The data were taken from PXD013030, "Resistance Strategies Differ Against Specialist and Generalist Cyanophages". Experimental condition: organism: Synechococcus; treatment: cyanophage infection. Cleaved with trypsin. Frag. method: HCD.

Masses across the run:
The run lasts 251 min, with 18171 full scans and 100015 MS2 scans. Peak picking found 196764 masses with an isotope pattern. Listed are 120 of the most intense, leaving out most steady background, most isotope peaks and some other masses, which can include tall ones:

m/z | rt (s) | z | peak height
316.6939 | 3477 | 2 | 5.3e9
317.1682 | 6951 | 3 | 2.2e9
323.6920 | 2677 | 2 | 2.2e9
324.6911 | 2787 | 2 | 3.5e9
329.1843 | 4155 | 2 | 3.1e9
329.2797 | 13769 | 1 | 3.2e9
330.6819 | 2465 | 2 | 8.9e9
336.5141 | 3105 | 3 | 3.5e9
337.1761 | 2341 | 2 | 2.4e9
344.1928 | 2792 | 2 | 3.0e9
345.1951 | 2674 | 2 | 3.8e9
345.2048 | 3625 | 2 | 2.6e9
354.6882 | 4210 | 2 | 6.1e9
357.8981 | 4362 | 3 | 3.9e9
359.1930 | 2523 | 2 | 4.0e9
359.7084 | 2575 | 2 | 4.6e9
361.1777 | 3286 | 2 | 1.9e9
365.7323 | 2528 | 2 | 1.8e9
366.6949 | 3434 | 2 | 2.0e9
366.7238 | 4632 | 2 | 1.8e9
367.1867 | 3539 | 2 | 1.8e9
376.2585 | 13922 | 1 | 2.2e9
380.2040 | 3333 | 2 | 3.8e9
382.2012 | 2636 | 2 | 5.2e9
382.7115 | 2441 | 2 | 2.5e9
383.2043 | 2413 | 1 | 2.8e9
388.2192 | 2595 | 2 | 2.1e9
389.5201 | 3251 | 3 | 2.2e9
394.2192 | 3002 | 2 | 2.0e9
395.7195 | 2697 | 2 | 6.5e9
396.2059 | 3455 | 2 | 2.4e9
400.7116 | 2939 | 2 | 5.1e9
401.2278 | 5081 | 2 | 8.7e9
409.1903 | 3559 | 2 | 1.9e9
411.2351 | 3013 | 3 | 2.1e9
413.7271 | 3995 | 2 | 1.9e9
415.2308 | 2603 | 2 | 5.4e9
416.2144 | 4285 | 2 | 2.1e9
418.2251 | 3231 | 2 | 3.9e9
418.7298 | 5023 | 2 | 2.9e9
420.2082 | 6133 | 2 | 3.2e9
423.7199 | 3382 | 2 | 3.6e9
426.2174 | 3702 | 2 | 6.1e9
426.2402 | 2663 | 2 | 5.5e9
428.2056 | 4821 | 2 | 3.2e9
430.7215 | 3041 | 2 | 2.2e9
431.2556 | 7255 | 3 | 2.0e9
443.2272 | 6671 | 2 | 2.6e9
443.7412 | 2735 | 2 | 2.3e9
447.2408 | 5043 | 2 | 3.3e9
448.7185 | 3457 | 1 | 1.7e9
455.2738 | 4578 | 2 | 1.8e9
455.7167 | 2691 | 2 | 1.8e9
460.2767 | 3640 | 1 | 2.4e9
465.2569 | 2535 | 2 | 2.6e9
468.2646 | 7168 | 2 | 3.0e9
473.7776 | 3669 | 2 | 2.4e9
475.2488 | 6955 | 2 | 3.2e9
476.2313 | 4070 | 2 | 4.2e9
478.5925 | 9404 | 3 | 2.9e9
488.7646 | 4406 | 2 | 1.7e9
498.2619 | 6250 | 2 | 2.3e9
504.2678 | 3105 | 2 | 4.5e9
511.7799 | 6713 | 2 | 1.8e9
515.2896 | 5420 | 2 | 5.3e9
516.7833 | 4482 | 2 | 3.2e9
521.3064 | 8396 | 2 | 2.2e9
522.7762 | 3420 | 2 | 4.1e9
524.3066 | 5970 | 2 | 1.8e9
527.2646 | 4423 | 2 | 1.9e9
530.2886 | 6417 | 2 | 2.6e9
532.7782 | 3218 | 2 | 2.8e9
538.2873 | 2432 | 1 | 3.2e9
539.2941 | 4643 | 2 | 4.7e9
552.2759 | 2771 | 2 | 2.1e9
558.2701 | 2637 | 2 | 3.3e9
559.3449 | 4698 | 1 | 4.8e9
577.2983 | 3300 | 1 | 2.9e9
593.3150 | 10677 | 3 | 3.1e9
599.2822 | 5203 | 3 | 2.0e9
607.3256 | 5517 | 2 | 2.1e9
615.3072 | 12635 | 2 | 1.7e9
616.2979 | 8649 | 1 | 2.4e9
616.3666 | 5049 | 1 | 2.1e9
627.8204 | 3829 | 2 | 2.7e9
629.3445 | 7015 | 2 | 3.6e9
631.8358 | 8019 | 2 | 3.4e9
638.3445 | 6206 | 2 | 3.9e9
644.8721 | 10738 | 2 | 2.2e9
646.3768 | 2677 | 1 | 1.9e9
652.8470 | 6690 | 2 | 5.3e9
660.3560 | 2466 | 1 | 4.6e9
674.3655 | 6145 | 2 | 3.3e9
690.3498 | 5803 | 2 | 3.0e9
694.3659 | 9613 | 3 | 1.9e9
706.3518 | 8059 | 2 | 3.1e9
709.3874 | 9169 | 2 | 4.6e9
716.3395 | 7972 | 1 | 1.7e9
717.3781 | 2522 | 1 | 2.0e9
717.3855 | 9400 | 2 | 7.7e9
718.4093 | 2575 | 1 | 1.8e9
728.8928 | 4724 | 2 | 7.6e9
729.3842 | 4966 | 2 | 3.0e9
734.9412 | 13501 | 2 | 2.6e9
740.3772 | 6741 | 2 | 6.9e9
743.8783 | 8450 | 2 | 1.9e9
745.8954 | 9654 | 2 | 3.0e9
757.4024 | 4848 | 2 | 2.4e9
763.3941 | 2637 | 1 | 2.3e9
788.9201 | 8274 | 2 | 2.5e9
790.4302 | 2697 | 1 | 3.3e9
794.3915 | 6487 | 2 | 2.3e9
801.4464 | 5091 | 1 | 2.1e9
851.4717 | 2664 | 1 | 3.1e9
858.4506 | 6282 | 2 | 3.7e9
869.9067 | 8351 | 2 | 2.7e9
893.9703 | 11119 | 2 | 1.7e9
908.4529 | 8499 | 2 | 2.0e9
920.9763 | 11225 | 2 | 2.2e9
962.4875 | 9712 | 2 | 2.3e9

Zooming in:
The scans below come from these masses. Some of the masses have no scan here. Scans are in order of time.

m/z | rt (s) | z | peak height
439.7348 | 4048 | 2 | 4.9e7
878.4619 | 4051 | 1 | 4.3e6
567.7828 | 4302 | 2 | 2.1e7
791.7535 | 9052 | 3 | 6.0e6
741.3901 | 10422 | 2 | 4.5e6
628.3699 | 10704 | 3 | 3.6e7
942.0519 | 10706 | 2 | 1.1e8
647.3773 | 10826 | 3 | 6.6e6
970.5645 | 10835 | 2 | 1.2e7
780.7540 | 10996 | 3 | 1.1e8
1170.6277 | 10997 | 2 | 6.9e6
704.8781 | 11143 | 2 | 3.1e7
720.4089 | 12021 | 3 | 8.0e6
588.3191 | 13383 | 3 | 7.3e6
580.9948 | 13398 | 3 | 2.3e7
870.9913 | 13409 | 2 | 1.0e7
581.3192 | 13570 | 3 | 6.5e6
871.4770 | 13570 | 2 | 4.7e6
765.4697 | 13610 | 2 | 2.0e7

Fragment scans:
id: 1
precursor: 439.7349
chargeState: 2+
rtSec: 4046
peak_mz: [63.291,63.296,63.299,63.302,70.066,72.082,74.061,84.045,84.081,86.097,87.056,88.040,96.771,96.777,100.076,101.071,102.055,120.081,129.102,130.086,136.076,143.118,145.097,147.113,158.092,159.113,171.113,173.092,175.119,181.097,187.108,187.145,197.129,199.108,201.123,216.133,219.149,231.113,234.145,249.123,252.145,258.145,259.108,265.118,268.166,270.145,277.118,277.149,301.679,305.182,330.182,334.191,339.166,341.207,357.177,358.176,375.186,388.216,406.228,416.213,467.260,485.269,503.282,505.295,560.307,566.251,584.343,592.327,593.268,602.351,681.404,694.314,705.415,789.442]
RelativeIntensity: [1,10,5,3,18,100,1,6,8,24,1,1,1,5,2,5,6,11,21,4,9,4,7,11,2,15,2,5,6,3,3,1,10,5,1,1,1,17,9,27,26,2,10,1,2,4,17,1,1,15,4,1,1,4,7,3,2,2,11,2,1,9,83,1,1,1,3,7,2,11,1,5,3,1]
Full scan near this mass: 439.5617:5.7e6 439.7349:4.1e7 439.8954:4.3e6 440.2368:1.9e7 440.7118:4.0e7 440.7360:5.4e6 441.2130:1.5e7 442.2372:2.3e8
Ions assigned:
y1	147.113
y2	234.145
y3	305.182
y4	406.228
y5	503.282
y5(2+)	252.145
y6	602.351
y6(2+)	301.679
b2	277.118
y1-H2O	129.102
y1-NH3	130.086
y2-H2O	216.133
y4-H2O	388.216
y5-H2O	485.269
y6-H2O	584.343
b2-H2O	259.108
b3-H2O	358.176
a1	102.055
a2	249.123
TA-CO internal	145.097
PT-CO internal	171.113
TA internal	173.092
PT-H2O internal	181.097
VP internal	197.129
PT internal	199.108
PTA internal	270.145
PTAS internal	357.177
imm. P	70.066
imm. V	72.082
imm. T	74.061
imm. E-H2O	84.045
imm. K-NH3	84.081
imm. F	120.081
Top candidate: EFVPTASK
ID confidence: 99%

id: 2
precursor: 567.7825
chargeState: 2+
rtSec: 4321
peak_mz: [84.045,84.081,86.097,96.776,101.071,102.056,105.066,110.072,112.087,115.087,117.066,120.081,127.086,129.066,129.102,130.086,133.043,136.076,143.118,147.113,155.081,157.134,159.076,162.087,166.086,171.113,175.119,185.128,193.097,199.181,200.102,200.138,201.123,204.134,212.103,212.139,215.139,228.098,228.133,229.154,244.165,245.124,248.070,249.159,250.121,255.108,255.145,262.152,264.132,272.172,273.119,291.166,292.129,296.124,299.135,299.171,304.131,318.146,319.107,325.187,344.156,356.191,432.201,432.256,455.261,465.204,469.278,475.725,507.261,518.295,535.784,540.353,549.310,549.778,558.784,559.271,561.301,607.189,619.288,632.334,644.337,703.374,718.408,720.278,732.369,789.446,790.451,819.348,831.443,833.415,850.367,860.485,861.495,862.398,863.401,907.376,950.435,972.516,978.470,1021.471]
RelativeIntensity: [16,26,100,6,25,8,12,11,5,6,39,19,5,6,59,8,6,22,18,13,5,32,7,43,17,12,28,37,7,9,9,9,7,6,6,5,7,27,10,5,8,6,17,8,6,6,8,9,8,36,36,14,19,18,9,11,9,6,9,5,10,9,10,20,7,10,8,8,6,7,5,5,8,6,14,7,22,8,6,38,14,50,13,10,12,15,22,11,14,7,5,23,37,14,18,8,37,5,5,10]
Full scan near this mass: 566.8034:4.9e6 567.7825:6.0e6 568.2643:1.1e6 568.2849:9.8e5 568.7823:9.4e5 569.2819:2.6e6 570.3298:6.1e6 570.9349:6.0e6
Ions assigned:
y1	175.119
y2	262.152
y4	432.256
y5	561.301
y6	632.334
y7	703.374
y8	863.401
y8(2+)	432.201
y9	950.435
y9(2+)	475.725
y10	1021.471
b2	185.128
y2-NH3	245.124
a2	157.134
a3	244.165
parent-H2O(2+)	558.784
parent-NH3(2+)	559.271
ASC[+57.0215] internal	319.107
imm. E-H2O	84.045
imm. L/I	86.097
imm. E	102.056
imm. R-NH3	112.087
imm. C(cam)	133.043
Top candidate: LASC[+57.0215]AAEGLSR
ID confidence: 99%

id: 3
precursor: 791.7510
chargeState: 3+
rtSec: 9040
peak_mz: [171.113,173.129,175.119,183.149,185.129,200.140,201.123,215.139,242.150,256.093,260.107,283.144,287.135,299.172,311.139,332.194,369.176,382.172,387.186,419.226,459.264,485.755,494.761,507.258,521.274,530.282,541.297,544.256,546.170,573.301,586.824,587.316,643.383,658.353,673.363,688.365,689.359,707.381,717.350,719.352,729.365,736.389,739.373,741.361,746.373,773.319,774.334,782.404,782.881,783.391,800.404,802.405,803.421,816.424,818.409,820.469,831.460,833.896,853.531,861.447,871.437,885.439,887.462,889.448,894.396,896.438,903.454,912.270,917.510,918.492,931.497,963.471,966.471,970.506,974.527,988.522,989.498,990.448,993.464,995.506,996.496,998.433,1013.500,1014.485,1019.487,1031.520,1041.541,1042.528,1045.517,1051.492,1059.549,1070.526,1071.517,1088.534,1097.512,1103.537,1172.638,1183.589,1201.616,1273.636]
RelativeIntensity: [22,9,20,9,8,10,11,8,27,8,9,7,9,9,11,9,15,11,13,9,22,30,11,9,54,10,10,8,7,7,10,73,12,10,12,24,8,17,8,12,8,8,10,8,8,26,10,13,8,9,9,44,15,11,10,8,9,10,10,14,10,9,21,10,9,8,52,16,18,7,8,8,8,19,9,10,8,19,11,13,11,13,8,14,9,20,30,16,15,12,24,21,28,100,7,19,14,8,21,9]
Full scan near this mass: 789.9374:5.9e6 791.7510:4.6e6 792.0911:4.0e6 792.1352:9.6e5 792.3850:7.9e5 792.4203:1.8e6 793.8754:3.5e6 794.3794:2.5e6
Ions assigned:
y4	332.194
y5	419.226
y7	587.316
y8	688.365
y9	802.405
y10	903.454
y11	1031.520
y12	1088.534
y13	1201.616
b2	171.113
b3	242.150
b8	816.424
b9	887.462
b10	988.522
b10(2+)	494.761
b11	1059.549
b11(2+)	530.282
b12	1172.638
b12(2+)	586.824
y2-H2O	200.140
y2-NH3	201.123
y10-H2O	885.439
y11-H2O	1013.500
y11-NH3	1014.485
y11-H2O(2+)	507.258
y12-H2O	1070.526
y12-NH3	1071.517
b10-H2O	970.506
b10-H2O(2+)	485.755
b11-H2O	1041.541
b11-NH3	1042.528
b11-H2O(2+)	521.274
AI internal	185.129
GQT internal	287.135
IGQ internal	299.172
Top candidate: AVAIM[+15.9949]KS[+27.9949]AATALIGQTNTPASGGAK
ID confidence: 60%
Other contenders: AVAIM[+15.9949]K[+27.9949]SAATALIGQTNTPASGGAK (30%)
Positional isomers that this scan does not fully resolve.

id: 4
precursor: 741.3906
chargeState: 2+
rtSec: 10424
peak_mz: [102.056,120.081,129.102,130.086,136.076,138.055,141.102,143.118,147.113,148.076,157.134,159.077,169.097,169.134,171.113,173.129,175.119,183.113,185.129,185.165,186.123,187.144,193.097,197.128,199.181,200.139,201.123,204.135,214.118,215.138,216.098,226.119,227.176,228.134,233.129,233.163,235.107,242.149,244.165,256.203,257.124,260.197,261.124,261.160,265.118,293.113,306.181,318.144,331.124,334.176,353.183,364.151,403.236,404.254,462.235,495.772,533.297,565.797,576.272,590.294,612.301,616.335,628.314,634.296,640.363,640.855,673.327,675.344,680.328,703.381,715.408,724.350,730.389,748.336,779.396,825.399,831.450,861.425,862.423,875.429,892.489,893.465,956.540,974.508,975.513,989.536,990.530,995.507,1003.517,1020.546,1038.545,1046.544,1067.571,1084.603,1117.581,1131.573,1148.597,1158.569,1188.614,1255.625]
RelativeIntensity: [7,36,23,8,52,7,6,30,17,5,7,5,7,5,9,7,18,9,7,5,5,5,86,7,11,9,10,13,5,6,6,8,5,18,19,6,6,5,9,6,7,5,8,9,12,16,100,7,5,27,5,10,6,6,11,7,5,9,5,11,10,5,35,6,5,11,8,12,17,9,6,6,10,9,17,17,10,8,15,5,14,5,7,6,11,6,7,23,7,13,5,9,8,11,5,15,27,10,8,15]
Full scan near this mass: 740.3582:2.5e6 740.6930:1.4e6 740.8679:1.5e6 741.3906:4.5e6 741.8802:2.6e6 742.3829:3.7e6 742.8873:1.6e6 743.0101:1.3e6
Ions assigned:
y1	147.113
y2	204.135
y4	404.254
y5	533.297
y6	680.328
y7	779.396
y8	892.489
y9	1020.546
y10	1148.597
b2	334.176
b3	462.235
b4	590.294
b5	703.381
y1-H2O	129.102
y1-NH3	130.086
y2-H2O	186.123
y6-CH4SO	616.335
y9-CH4SO	956.540
y9-NH3	1003.517
y10-CH4SO	1084.603
y10-NH3	1131.573
y10-H2O(2+)	565.797
a1	193.097
a2	306.181
imm. E	102.056
imm. Y	136.076
Top candidate: [+57.0215]-YLQQLVM[+15.9949]ESLGK
ID confidence: 70%
Other contenders: anything else (30%)

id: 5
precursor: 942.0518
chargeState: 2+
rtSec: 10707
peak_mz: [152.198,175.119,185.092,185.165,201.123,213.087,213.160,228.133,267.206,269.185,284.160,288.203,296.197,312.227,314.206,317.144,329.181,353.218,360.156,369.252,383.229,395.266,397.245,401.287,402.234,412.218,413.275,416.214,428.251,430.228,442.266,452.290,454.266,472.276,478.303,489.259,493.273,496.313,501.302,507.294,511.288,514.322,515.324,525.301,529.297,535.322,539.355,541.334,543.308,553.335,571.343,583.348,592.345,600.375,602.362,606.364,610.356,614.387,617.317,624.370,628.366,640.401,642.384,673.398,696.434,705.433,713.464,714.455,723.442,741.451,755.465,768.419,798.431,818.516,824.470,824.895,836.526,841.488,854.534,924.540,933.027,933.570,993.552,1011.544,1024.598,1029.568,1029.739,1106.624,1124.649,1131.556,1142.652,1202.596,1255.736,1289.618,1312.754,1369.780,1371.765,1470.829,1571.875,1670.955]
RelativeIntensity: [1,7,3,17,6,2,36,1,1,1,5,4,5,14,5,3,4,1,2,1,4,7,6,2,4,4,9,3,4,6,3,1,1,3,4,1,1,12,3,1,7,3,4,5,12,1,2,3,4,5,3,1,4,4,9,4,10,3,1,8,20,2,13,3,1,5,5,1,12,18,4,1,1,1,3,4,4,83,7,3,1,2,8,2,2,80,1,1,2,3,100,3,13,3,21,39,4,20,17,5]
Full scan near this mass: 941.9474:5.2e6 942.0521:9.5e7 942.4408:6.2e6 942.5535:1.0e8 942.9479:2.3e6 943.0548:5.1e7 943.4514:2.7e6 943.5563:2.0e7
Ions assigned:
y1	175.119
y2	288.203
y3	401.287
y4	515.324
y5	602.362
y6	673.398
y8	841.488
y10	1029.568
y11	1142.652
y12	1255.736
y13	1312.754
y14	1369.780
y15	1470.829
y16	1571.875
y17	1670.955
b2	213.160
b3	312.227
b4	413.275
b5	514.322
b6	571.343
b7	628.366
b8	741.451
b9	854.534
y11-H2O	1124.649
b4-H2O	395.266
b5-H2O	496.313
b6-H2O	553.335
b7-H2O	610.356
b8-H2O	723.442
b9-H2O	836.526
b11-H2O	1024.598
a2	185.165
a7	600.375
VT internal	201.123
NL internal	228.133
IVT-H2O internal	296.197
IVT internal	314.206
TTGG internal	317.144
TGGI internal	329.181
SNLI internal	428.251
Top candidate: VIVTTGGILSTPAASNLIR
ID confidence: 99%

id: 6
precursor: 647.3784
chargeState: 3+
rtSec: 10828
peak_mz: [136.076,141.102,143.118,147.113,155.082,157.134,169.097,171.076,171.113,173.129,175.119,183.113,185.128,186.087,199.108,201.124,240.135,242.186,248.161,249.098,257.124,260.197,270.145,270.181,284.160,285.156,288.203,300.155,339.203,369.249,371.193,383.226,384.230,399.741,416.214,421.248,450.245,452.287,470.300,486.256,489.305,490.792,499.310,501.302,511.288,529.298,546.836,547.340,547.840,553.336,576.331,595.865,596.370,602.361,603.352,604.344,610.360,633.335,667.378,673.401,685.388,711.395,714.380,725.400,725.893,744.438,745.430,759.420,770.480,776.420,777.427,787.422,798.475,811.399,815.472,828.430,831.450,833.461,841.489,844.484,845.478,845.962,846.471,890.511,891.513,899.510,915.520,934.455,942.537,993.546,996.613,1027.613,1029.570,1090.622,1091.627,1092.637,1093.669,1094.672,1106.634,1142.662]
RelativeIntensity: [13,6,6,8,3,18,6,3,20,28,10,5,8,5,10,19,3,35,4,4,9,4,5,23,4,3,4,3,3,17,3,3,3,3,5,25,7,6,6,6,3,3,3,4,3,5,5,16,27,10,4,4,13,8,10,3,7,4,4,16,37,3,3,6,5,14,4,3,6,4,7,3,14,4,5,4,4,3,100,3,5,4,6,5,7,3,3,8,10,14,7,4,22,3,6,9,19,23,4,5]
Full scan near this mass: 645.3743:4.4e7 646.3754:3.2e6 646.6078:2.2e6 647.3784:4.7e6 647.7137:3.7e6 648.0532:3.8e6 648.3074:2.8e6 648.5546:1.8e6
Compared with scan 5, the neutral mass is about 57.02 Da heavier. Recurring here: that scan's y1, y2, y5, y6, y8, y10 and y11. Moved by the same mass: scan 5's b2 to 270.181, b3 to 369.249, b4 to 470.300, b7 to 685.388, b8 to 798.475.
Ions assigned:
y1	175.119
y2	288.203
y5	602.361
y6	673.401
y7	744.438
y8	841.489
y8(2+)	421.248
y9	942.537
y10	1029.570
y11	1142.662
b2	270.181
b3	369.249
b4	470.300
b7	685.388
b8	798.475
b4-H2O	452.287
b5-H2O	553.336
b6-H2O	610.360
b7-H2O	667.378
a2	242.186
a8	770.480
PA-CO internal	141.102
GI-CO internal	143.118
PA internal	169.097
GI internal	171.113
VT-CO internal	173.129
VT-H2O internal	183.113
TP internal	199.108
VT internal	201.124
PAA internal	240.135
TPA internal	270.145
Top candidate: [+57.0215]-VIVTTGGILSTPAASNLIR
ID confidence: 75%
Other contenders: anything else (25%)

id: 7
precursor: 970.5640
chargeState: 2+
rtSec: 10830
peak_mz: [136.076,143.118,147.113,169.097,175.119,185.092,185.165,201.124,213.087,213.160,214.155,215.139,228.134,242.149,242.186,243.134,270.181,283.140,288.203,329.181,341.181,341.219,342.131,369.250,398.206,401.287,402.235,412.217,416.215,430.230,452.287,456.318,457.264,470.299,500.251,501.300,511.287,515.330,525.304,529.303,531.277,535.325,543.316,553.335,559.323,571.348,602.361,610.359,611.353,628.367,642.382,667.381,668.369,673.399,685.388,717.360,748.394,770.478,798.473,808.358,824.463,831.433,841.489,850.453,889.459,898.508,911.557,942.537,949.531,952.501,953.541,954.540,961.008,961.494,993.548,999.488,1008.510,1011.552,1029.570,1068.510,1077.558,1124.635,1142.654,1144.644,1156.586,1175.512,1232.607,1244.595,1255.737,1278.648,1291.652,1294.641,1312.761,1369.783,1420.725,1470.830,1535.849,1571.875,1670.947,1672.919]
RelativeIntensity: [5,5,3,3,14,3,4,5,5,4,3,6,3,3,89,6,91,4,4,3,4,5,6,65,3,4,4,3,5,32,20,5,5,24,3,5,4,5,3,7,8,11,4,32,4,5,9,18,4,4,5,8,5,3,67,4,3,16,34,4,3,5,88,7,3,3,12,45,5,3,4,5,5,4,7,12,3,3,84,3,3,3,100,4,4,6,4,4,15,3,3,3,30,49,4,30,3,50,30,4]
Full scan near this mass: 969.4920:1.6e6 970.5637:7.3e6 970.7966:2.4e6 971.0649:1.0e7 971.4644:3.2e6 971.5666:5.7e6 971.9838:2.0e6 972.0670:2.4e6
Compared with scan 5, the neutral mass is about 57.02 Da heavier. Recurring here: scan 5's y10, y11, y12, y13, y14, y15, y16 and y17. Shifted by that mass: scan 5's b2 to 270.181, b3 to 369.250, b4 to 470.299, b5 to 571.348, b6 to 628.367.
Ions assigned:
y1	175.119
y2	288.203
y3	401.287
y4	515.330
y5	602.361
y6	673.399
y8	841.489
y9	942.537
y10	1029.570
y11	1142.654
y12	1255.737
y13	1312.761
y14	1369.783
y15	1470.830
y16	1571.875
y17	1670.947
b2	270.181
b3	369.250
b4	470.299
b5	571.348
b6	628.367
b7	685.388
b8	798.473
b9	911.557
y8-NH3	824.463
y10-H2O	1011.552
y11-H2O	1124.635
b4-H2O	452.287
b5-H2O	553.335
b6-H2O	610.359
b7-H2O	667.381
a2	242.186
a8	770.478
PA internal	169.097
IV-CO internal	185.165
VT internal	201.124
IV internal	213.160
NL internal	228.134
TGGI internal	329.181
TPAA internal	341.181
NLI internal	341.219
Top candidate: [+57.0215]-VIVTTGGILSTPAASNLIR
ID confidence: 70%
Other contenders: anything else (30%)

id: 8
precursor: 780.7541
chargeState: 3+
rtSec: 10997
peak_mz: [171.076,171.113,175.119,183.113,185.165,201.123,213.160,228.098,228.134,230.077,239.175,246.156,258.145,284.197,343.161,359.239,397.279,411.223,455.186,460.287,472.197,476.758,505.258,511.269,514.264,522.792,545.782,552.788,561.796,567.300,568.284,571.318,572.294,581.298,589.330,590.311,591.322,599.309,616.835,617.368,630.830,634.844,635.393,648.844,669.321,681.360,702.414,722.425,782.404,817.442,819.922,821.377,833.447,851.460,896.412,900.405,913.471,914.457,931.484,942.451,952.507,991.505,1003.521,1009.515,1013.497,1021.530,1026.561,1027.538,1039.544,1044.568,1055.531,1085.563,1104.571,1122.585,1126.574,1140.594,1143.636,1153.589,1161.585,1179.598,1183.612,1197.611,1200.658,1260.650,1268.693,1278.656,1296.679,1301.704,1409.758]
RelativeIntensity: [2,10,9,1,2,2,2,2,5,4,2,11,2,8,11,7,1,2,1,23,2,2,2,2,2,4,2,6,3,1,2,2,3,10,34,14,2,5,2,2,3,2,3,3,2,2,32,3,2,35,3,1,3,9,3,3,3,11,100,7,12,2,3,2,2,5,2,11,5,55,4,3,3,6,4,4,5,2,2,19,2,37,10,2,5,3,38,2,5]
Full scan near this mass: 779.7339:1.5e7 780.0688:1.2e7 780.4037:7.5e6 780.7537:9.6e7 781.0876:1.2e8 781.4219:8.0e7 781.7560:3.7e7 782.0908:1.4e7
Ions assigned:
y1	175.119
y2	246.156
y3	359.239
y4	460.287
y5	589.330
y6	702.414
y7	817.442
y8	931.484
y9	1044.568
y9(2+)	522.792
y10	1143.636
y11	1200.658
y12	1301.704
y20(2+)	1085.563
b2	171.113
b3	284.197
b4	397.279
b6	635.393
b7	722.425
b8	851.460
b9	952.507
b9(2+)	476.758
b10	1039.544
b11	1140.594
b12	1197.611
b12(2+)	599.309
b13	1296.679
b13(2+)	648.844
b14	1409.758
b16(2+)	819.922
b19(2+)	991.505
y5-H2O	571.318
y8-H2O	913.471
y8-NH3	914.457
y9-H2O	1026.561
y9-NH3	1027.538
b8-H2O	833.447
b10-H2O	1021.530
b10-H2O(2+)	511.269
b11-H2O	1122.585
b11-H2O(2+)	561.796
b12-H2O	1179.598
VI-CO internal	185.165
VI internal	213.160
IN internal	228.134
ND internal	230.077
TGV internal	258.145
IND internal	343.161
THSE internal	455.186
Top candidate: AVILTHSETSTGVINDLETIAR
ID confidence: 99%

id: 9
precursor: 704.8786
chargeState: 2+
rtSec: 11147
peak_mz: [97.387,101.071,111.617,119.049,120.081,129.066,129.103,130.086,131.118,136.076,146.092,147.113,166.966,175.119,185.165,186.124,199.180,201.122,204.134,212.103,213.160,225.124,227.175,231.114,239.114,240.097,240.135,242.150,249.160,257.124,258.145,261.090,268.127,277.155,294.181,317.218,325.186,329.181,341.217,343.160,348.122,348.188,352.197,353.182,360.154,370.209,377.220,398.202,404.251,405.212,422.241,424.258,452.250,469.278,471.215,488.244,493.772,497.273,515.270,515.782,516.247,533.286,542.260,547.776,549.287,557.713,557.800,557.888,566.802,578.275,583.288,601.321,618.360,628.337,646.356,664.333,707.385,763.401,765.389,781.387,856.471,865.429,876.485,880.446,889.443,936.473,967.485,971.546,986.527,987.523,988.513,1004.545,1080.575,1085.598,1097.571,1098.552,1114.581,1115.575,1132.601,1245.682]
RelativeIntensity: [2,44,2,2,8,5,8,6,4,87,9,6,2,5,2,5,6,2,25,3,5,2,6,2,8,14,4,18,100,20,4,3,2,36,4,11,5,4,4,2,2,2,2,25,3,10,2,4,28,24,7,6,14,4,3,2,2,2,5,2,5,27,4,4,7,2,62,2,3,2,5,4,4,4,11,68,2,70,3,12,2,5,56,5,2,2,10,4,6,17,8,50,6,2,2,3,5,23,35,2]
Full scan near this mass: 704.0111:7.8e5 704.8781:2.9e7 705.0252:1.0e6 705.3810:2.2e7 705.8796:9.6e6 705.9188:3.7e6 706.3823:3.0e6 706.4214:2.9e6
Ions assigned:
y1	147.113
y2	204.134
y3	317.218
y4	404.251
y6	664.333
y7	763.401
y8	876.485
y9	1004.545
y10	1132.601
y10(2+)	566.802
y11	1245.682
b2	277.155
b3	405.212
b5	646.356
y1-H2O	129.103
y1-NH3	130.086
y2-H2O	186.124
y9-H2O	986.527
y9-NH3	987.523
y9-H2O(2+)	493.772
y10-NH3	1115.575
y10-H2O(2+)	557.800
b4-NH3	516.247
a2	249.160
a3	377.220
a5	618.360
LV-CO internal	185.165
SL internal	201.122
LV internal	213.160
VM internal	231.114
SLG-H2O internal	240.135
LQ internal	242.150
QQ internal	257.124
SLG internal	258.145
ME internal	261.090
QLV internal	341.217
MES internal	348.122
LQQ internal	370.209
QQLV internal	469.278
imm. Q	101.071
imm. Y	136.076
Top candidate: YLQQLVMESLGK
ID confidence: 99%

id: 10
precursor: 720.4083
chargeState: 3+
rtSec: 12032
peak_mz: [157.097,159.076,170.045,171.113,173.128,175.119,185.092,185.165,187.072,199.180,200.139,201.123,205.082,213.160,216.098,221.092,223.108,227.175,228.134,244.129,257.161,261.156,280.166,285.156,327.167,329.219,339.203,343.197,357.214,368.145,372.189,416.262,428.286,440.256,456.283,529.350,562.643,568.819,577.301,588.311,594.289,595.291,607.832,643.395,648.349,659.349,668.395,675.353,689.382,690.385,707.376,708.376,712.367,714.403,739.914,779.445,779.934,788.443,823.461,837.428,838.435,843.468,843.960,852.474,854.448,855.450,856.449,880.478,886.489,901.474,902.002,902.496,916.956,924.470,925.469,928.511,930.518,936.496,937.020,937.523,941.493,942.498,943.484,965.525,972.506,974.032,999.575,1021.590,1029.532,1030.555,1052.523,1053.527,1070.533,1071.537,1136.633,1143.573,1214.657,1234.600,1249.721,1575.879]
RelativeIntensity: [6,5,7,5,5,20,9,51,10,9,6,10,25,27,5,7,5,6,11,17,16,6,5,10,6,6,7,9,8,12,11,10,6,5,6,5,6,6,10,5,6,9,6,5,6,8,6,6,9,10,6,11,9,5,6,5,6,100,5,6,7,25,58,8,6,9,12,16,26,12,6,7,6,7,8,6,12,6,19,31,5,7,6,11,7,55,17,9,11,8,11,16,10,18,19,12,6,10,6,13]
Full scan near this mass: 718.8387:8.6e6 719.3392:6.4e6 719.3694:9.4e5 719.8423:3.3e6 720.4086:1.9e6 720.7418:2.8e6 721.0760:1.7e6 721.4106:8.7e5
Ions assigned:
y1	175.119
y4	416.262
y5	529.350
y8	886.489
y9	999.575
y10	1136.633
y10(2+)	568.819
y11	1249.721
y14(2+)	739.914
y15	1575.879
y15(2+)	788.443
y16(2+)	852.474
y17(2+)	902.002
y18(2+)	930.518
y19(2+)	974.032
b2	213.160
b4	357.214
b5	456.283
y15-H2O(2+)	779.445
y15-NH3(2+)	779.934
y16-H2O(2+)	843.468
y16-NH3(2+)	843.960
y19-NH3(2+)	965.525
b4-H2O	339.203
a2	185.165
a4	329.219
a5	428.286
parent-H2O(3+)	714.403
GV internal	157.097
TG internal	159.076
LG internal	171.113
LS-CO internal	173.128
VQ-CO internal	200.139
LS internal	201.123
VQ internal	228.134
SGV internal	244.129
GVQ internal	285.156
QPT internal	327.167
TGAL internal	343.197
SGVQ internal	372.189
y17(2+) M+1	902.496
Top candidate: VLSGVQPTGALHLGNWLGAIR
ID confidence: 99%

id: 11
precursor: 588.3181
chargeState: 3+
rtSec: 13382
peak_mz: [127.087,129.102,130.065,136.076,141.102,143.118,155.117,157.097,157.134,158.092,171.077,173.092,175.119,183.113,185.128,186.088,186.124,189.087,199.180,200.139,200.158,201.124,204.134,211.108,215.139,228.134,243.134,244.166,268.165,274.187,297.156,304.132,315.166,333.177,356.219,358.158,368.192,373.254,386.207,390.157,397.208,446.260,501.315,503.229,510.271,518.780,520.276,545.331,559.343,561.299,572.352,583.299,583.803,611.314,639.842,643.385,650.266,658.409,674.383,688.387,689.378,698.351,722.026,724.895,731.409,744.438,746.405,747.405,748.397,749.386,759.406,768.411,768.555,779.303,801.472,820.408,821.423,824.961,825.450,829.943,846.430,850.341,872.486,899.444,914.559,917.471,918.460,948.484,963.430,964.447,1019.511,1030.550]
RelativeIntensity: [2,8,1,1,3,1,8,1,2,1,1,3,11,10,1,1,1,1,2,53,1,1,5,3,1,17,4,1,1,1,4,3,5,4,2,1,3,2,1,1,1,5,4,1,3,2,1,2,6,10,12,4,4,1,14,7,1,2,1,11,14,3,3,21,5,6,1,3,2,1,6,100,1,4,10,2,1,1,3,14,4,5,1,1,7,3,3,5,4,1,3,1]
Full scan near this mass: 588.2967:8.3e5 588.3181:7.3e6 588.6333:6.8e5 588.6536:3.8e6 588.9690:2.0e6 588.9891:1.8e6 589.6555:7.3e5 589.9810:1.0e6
Ions assigned:
y1	175.119
y2	274.187
y3	373.254
y4	501.315
y5	572.352
y6	643.385
y7	744.438
y9	872.486
y12(2+)	583.299
y13(2+)	639.842
y14(2+)	689.378
y15(2+)	724.895
y16(2+)	768.411
y17(2+)	824.961
b2	228.134
b3	315.166
b4	386.207
b7	749.386
b8	820.408
b10	948.484
b11	1019.511
y1-NH3	158.092
y16-H2O(2+)	759.406
b2-NH3	211.108
b3-H2O	297.156
b4-H2O	368.192
a2	200.139
AT internal	173.092
LS-H2O internal	183.113
LS internal	201.124
y12(2+) M+1	583.803
Top candidate: NLSAVLEAAGATAAQVVR with a sodium ion in place of a proton (+21.982 Da); the site is not settled
ID confidence: 90%

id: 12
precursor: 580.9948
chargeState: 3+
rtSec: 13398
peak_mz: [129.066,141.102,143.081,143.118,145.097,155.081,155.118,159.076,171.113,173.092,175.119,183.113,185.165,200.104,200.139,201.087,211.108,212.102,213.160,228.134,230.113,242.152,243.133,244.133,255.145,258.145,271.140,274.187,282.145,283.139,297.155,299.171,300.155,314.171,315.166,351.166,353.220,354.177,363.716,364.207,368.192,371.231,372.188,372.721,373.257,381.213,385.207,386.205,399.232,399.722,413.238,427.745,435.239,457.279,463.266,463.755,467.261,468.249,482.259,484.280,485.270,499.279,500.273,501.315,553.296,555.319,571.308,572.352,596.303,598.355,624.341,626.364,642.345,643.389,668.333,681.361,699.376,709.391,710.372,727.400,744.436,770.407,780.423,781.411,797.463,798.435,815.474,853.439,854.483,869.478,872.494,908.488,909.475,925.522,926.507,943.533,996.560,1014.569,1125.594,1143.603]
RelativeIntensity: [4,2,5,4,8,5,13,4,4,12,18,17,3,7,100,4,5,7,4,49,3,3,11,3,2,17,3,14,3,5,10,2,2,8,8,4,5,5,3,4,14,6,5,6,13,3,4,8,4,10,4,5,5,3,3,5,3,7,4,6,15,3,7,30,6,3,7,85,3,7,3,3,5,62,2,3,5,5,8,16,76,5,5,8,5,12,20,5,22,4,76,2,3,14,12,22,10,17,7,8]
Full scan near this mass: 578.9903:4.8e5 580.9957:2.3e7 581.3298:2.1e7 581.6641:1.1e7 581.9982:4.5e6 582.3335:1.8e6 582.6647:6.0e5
Compared with scan 11, the neutral mass is about 21.97 Da lighter. The peaks in common include scan 11's y1, y2, y3, y4, y5, y6, y7 and y9. Moved by the same mass: scan 11's b7 to 727.400, b8 to 798.435.
Ions assigned:
y1	175.119
y2	274.187
y3	373.257
y4	501.315
y5	572.352
y6	643.389
y7	744.436
y7(2+)	372.721
y8	815.474
y9	872.494
y10	943.533
y11	1014.569
y12	1143.603
b2	228.134
b3	315.166
b4	386.205
b5	485.270
b6	598.355
b7	727.400
b8	798.435
b9	869.478
y6-NH3	626.364
y7-H2O(2+)	363.716
y7-NH3(2+)	364.207
y8-H2O	797.463
y8-H2O(2+)	399.232
y8-NH3(2+)	399.722
y9-H2O	854.483
y9-H2O(2+)	427.745
y10-H2O	925.522
y10-H2O(2+)	463.266
y10-NH3(2+)	463.755
y11-H2O	996.560
y11-NH3(2+)	499.279
y12-H2O	1125.594
b2-NH3	211.108
b3-H2O	297.155
b4-H2O	368.192
b5-H2O	467.261
b5-NH3	468.249
b7-H2O	709.391
b7-NH3	710.372
b8-H2O	780.423
b8-NH3	781.411
b10-H2O	908.488
b10-NH3	909.475
a2	200.139
a5	457.279
AG internal	129.066
AA internal	143.081
AV-CO internal	143.118
AT-CO internal	145.097
AT-H2O internal	155.081
SA internal	159.076
AV internal	171.113
AT internal	173.092
VL-CO internal	185.165
AQ internal	200.104
EA internal	201.087
GAT-H2O internal	212.102
VL internal	213.160
GAT internal	230.113
LE internal	243.133
SAV internal	258.145
AAQ internal	271.140
AQV internal	299.171
LEA internal	314.171
LSAV internal	371.231
TAAQ internal	372.188
LEAA internal	385.207
AVLE internal	413.238
Top candidate: NLSAVLEAAGATAAQVVR
ID confidence: 99%

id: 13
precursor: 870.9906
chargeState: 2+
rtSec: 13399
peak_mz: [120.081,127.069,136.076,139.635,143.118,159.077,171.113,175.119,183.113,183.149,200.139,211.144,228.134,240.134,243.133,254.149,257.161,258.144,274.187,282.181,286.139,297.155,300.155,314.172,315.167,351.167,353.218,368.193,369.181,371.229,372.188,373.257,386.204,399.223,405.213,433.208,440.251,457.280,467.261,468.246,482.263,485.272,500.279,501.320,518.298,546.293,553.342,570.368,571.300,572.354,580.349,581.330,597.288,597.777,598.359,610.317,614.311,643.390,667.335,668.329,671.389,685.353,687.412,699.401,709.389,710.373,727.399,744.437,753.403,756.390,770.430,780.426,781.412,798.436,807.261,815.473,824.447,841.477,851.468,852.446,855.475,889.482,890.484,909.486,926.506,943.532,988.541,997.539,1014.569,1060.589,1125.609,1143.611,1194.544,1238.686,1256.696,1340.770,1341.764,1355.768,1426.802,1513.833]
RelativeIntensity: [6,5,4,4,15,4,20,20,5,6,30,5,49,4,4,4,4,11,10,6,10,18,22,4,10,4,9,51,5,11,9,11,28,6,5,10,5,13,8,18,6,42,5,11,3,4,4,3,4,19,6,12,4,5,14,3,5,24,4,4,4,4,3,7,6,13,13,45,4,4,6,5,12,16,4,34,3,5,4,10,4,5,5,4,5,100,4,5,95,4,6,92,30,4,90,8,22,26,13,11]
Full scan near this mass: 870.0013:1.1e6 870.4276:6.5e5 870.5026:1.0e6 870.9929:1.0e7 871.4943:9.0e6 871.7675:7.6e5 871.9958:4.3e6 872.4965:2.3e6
Same neutral mass as scan 12, in a different charge state and at about the same time. Recurring here: scan 12's y3, y5, y6, y7, y8, y10, y11 and y12.
Ions assigned:
y1	175.119
y2	274.187
y3	373.257
y5	572.354
y6	643.390
y7	744.437
y8	815.473
y10	943.532
y11	1014.569
y12	1143.611
y13	1256.696
y14	1355.768
y15	1426.802
y16	1513.833
b2	228.134
b3	315.167
b4	386.204
b5	485.272
b6	598.359
b7	727.399
b8	798.436
b11	997.539
y2-NH3	257.161
y9-NH3	855.475
y12-H2O	1125.609
y13-H2O	1238.686
b3-H2O	297.155
b4-H2O	368.193
b4-NH3	369.181
b5-H2O	467.261
b5-NH3	468.246
b6-H2O	580.349
b6-NH3	581.330
b7-H2O	709.389
b7-NH3	710.373
b8-H2O	780.426
b8-NH3	781.412
b9-H2O	851.468
b9-NH3	852.446
a2	200.139
a5	457.280
a7	699.401
AV-CO internal	143.118
SA internal	159.077
AV internal	171.113
SAV-H2O internal	240.134
LE internal	243.133
SAV internal	258.144
LEA internal	314.172
LSAV internal	371.229
TAAQ internal	372.188
Top candidate: NLSAVLEAAGATAAQVVR
ID confidence: 90%

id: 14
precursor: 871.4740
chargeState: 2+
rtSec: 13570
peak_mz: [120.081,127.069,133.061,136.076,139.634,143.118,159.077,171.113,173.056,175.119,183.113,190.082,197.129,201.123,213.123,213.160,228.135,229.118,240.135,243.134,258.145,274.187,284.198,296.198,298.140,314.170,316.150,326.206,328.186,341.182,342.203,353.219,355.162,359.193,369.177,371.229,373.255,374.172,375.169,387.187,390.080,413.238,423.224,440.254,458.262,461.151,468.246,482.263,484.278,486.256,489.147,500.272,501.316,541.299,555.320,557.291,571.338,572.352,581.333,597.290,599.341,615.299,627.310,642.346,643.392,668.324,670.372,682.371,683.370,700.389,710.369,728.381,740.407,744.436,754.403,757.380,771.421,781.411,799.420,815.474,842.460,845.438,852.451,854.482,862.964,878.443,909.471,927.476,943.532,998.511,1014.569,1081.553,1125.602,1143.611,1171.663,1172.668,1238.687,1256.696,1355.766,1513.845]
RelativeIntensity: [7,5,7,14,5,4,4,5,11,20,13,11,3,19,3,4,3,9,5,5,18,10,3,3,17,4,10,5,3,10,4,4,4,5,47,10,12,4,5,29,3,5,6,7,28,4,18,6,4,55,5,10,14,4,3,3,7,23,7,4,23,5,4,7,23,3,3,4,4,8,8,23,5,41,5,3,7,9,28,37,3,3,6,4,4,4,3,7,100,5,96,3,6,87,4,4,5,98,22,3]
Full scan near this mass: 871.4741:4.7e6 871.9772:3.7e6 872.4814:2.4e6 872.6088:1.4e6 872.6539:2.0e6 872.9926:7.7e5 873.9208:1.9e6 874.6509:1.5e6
Against scan 13, this peptide measures about 0.97 Da heavier. Recurring here: that scan's y7, y8, y10, y11, y12, y13, y14 and y16. Shifted by that mass: that scan's b6 to 599.341, b7 to 728.381, b8 to 799.420, b11 to 998.511.
Ions assigned:
y1	175.119
y2	274.187
y3	373.255
y4	501.316
y5	572.352
y6	643.392
y7	744.436
y8	815.474
y10	943.532
y11	1014.569
y12	1143.611
y13	1256.696
y14	1355.766
y16	1513.845
b2	229.118
b3	316.150
b4	387.187
b5	486.256
b6	599.341
b7	728.381
b8	799.420
b10	927.476
b11	998.511
y5-NH3	555.320
y9-H2O	854.482
y12-H2O	1125.602
y13-H2O	1238.687
b3-H2O	298.140
b4-H2O	369.177
b5-H2O	468.246
b6-H2O	581.333
b7-H2O	710.369
b8-H2O	781.411
b9-H2O	852.451
b10-H2O	909.471
b12-H2O	1081.553
a2	201.123
a4	359.193
a5	458.262
a7	700.389
a8	771.421
parent-NH3(2+)	862.964
AV-CO internal	143.118
SA internal	159.077
AV internal	171.113
VL internal	213.160
QV internal	228.135
SAV-H2O internal	240.135
LE internal	243.134
SAV internal	258.145
AVL internal	284.198
LEA internal	314.170
VLE internal	342.203
LSAV internal	371.229
AVLE internal	413.238
Top candidate: N[+0.9840]LSAVLEAAGATAAQVVR
ID confidence: 99%

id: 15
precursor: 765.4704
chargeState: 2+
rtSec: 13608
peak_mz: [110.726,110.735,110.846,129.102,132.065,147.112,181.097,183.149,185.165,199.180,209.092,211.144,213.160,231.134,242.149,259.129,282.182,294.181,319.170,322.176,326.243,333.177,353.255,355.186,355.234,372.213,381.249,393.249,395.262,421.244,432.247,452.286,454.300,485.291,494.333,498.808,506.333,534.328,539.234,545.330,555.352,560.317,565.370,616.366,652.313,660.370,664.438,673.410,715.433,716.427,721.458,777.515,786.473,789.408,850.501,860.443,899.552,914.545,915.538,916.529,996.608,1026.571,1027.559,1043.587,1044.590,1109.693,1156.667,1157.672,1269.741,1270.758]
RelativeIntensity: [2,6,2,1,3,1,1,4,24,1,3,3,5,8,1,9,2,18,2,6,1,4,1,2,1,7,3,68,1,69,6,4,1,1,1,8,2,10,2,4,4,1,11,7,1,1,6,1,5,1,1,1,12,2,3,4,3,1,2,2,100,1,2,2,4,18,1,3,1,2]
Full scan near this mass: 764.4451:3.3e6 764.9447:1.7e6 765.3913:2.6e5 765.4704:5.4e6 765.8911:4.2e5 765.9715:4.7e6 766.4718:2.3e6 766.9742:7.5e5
Ions assigned:
y1	147.112
y3	333.177
y4	432.247
y5	545.330
y6	616.366
y7	715.433
y8	786.473
y9	899.552
y10	996.608
y10(2+)	498.808
y11	1109.693
y11(2+)	555.352
b2	209.092
b3	322.176
b4	421.244
b5	534.328
y1-H2O	129.102
y2-NH3	259.129
a2	181.097
a3	294.181
a4	393.249
a5	506.333
PL-CO internal	183.149
LV-CO internal	185.165
PL internal	211.144
LV internal	213.160
AVA internal	242.149
PIA internal	282.182
LVL internal	326.243
IAVA internal	355.234
PIAV internal	381.249
LPIA internal	395.262
PIAVA internal	452.286
PIAVAL internal	565.370
Top candidate: [-17.0265]-QPLVLPIAVALVGEK
ID confidence: 99%

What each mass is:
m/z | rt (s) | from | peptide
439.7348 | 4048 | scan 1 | EFVPTASK
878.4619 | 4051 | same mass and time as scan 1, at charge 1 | EFVPTASK
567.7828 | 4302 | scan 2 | LASC[+57.0215]AAEGLSR
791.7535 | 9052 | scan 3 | AVAIM[+15.9949]KS[+27.9949]AATALIGQTNTPASGGAK (site uncertain)
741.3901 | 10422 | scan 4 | [+57.0215]-YLQQLVM[+15.9949]ESLGK (uncertain)
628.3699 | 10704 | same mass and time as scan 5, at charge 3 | VIVTTGGILSTPAASNLIR
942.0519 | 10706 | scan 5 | VIVTTGGILSTPAASNLIR
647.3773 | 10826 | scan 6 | [+57.0215]-VIVTTGGILSTPAASNLIR (uncertain)
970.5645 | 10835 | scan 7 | [+57.0215]-VIVTTGGILSTPAASNLIR (uncertain)
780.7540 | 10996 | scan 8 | AVILTHSETSTGVINDLETIAR
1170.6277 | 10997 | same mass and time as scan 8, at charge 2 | AVILTHSETSTGVINDLETIAR
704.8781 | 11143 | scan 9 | YLQQLVMESLGK
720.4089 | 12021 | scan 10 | VLSGVQPTGALHLGNWLGAIR
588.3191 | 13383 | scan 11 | NLSAVLEAAGATAAQVVR and a sodium ion in place of a proton (+21.982 Da), position not fixed by the fragments
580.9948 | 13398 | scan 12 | NLSAVLEAAGATAAQVVR
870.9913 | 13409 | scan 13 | NLSAVLEAAGATAAQVVR
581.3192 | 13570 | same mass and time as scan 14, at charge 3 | N[+0.9840]LSAVLEAAGATAAQVVR
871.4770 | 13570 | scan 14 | N[+0.9840]LSAVLEAAGATAAQVVR
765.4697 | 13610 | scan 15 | [-17.0265]-QPLVLPIAVALVGEK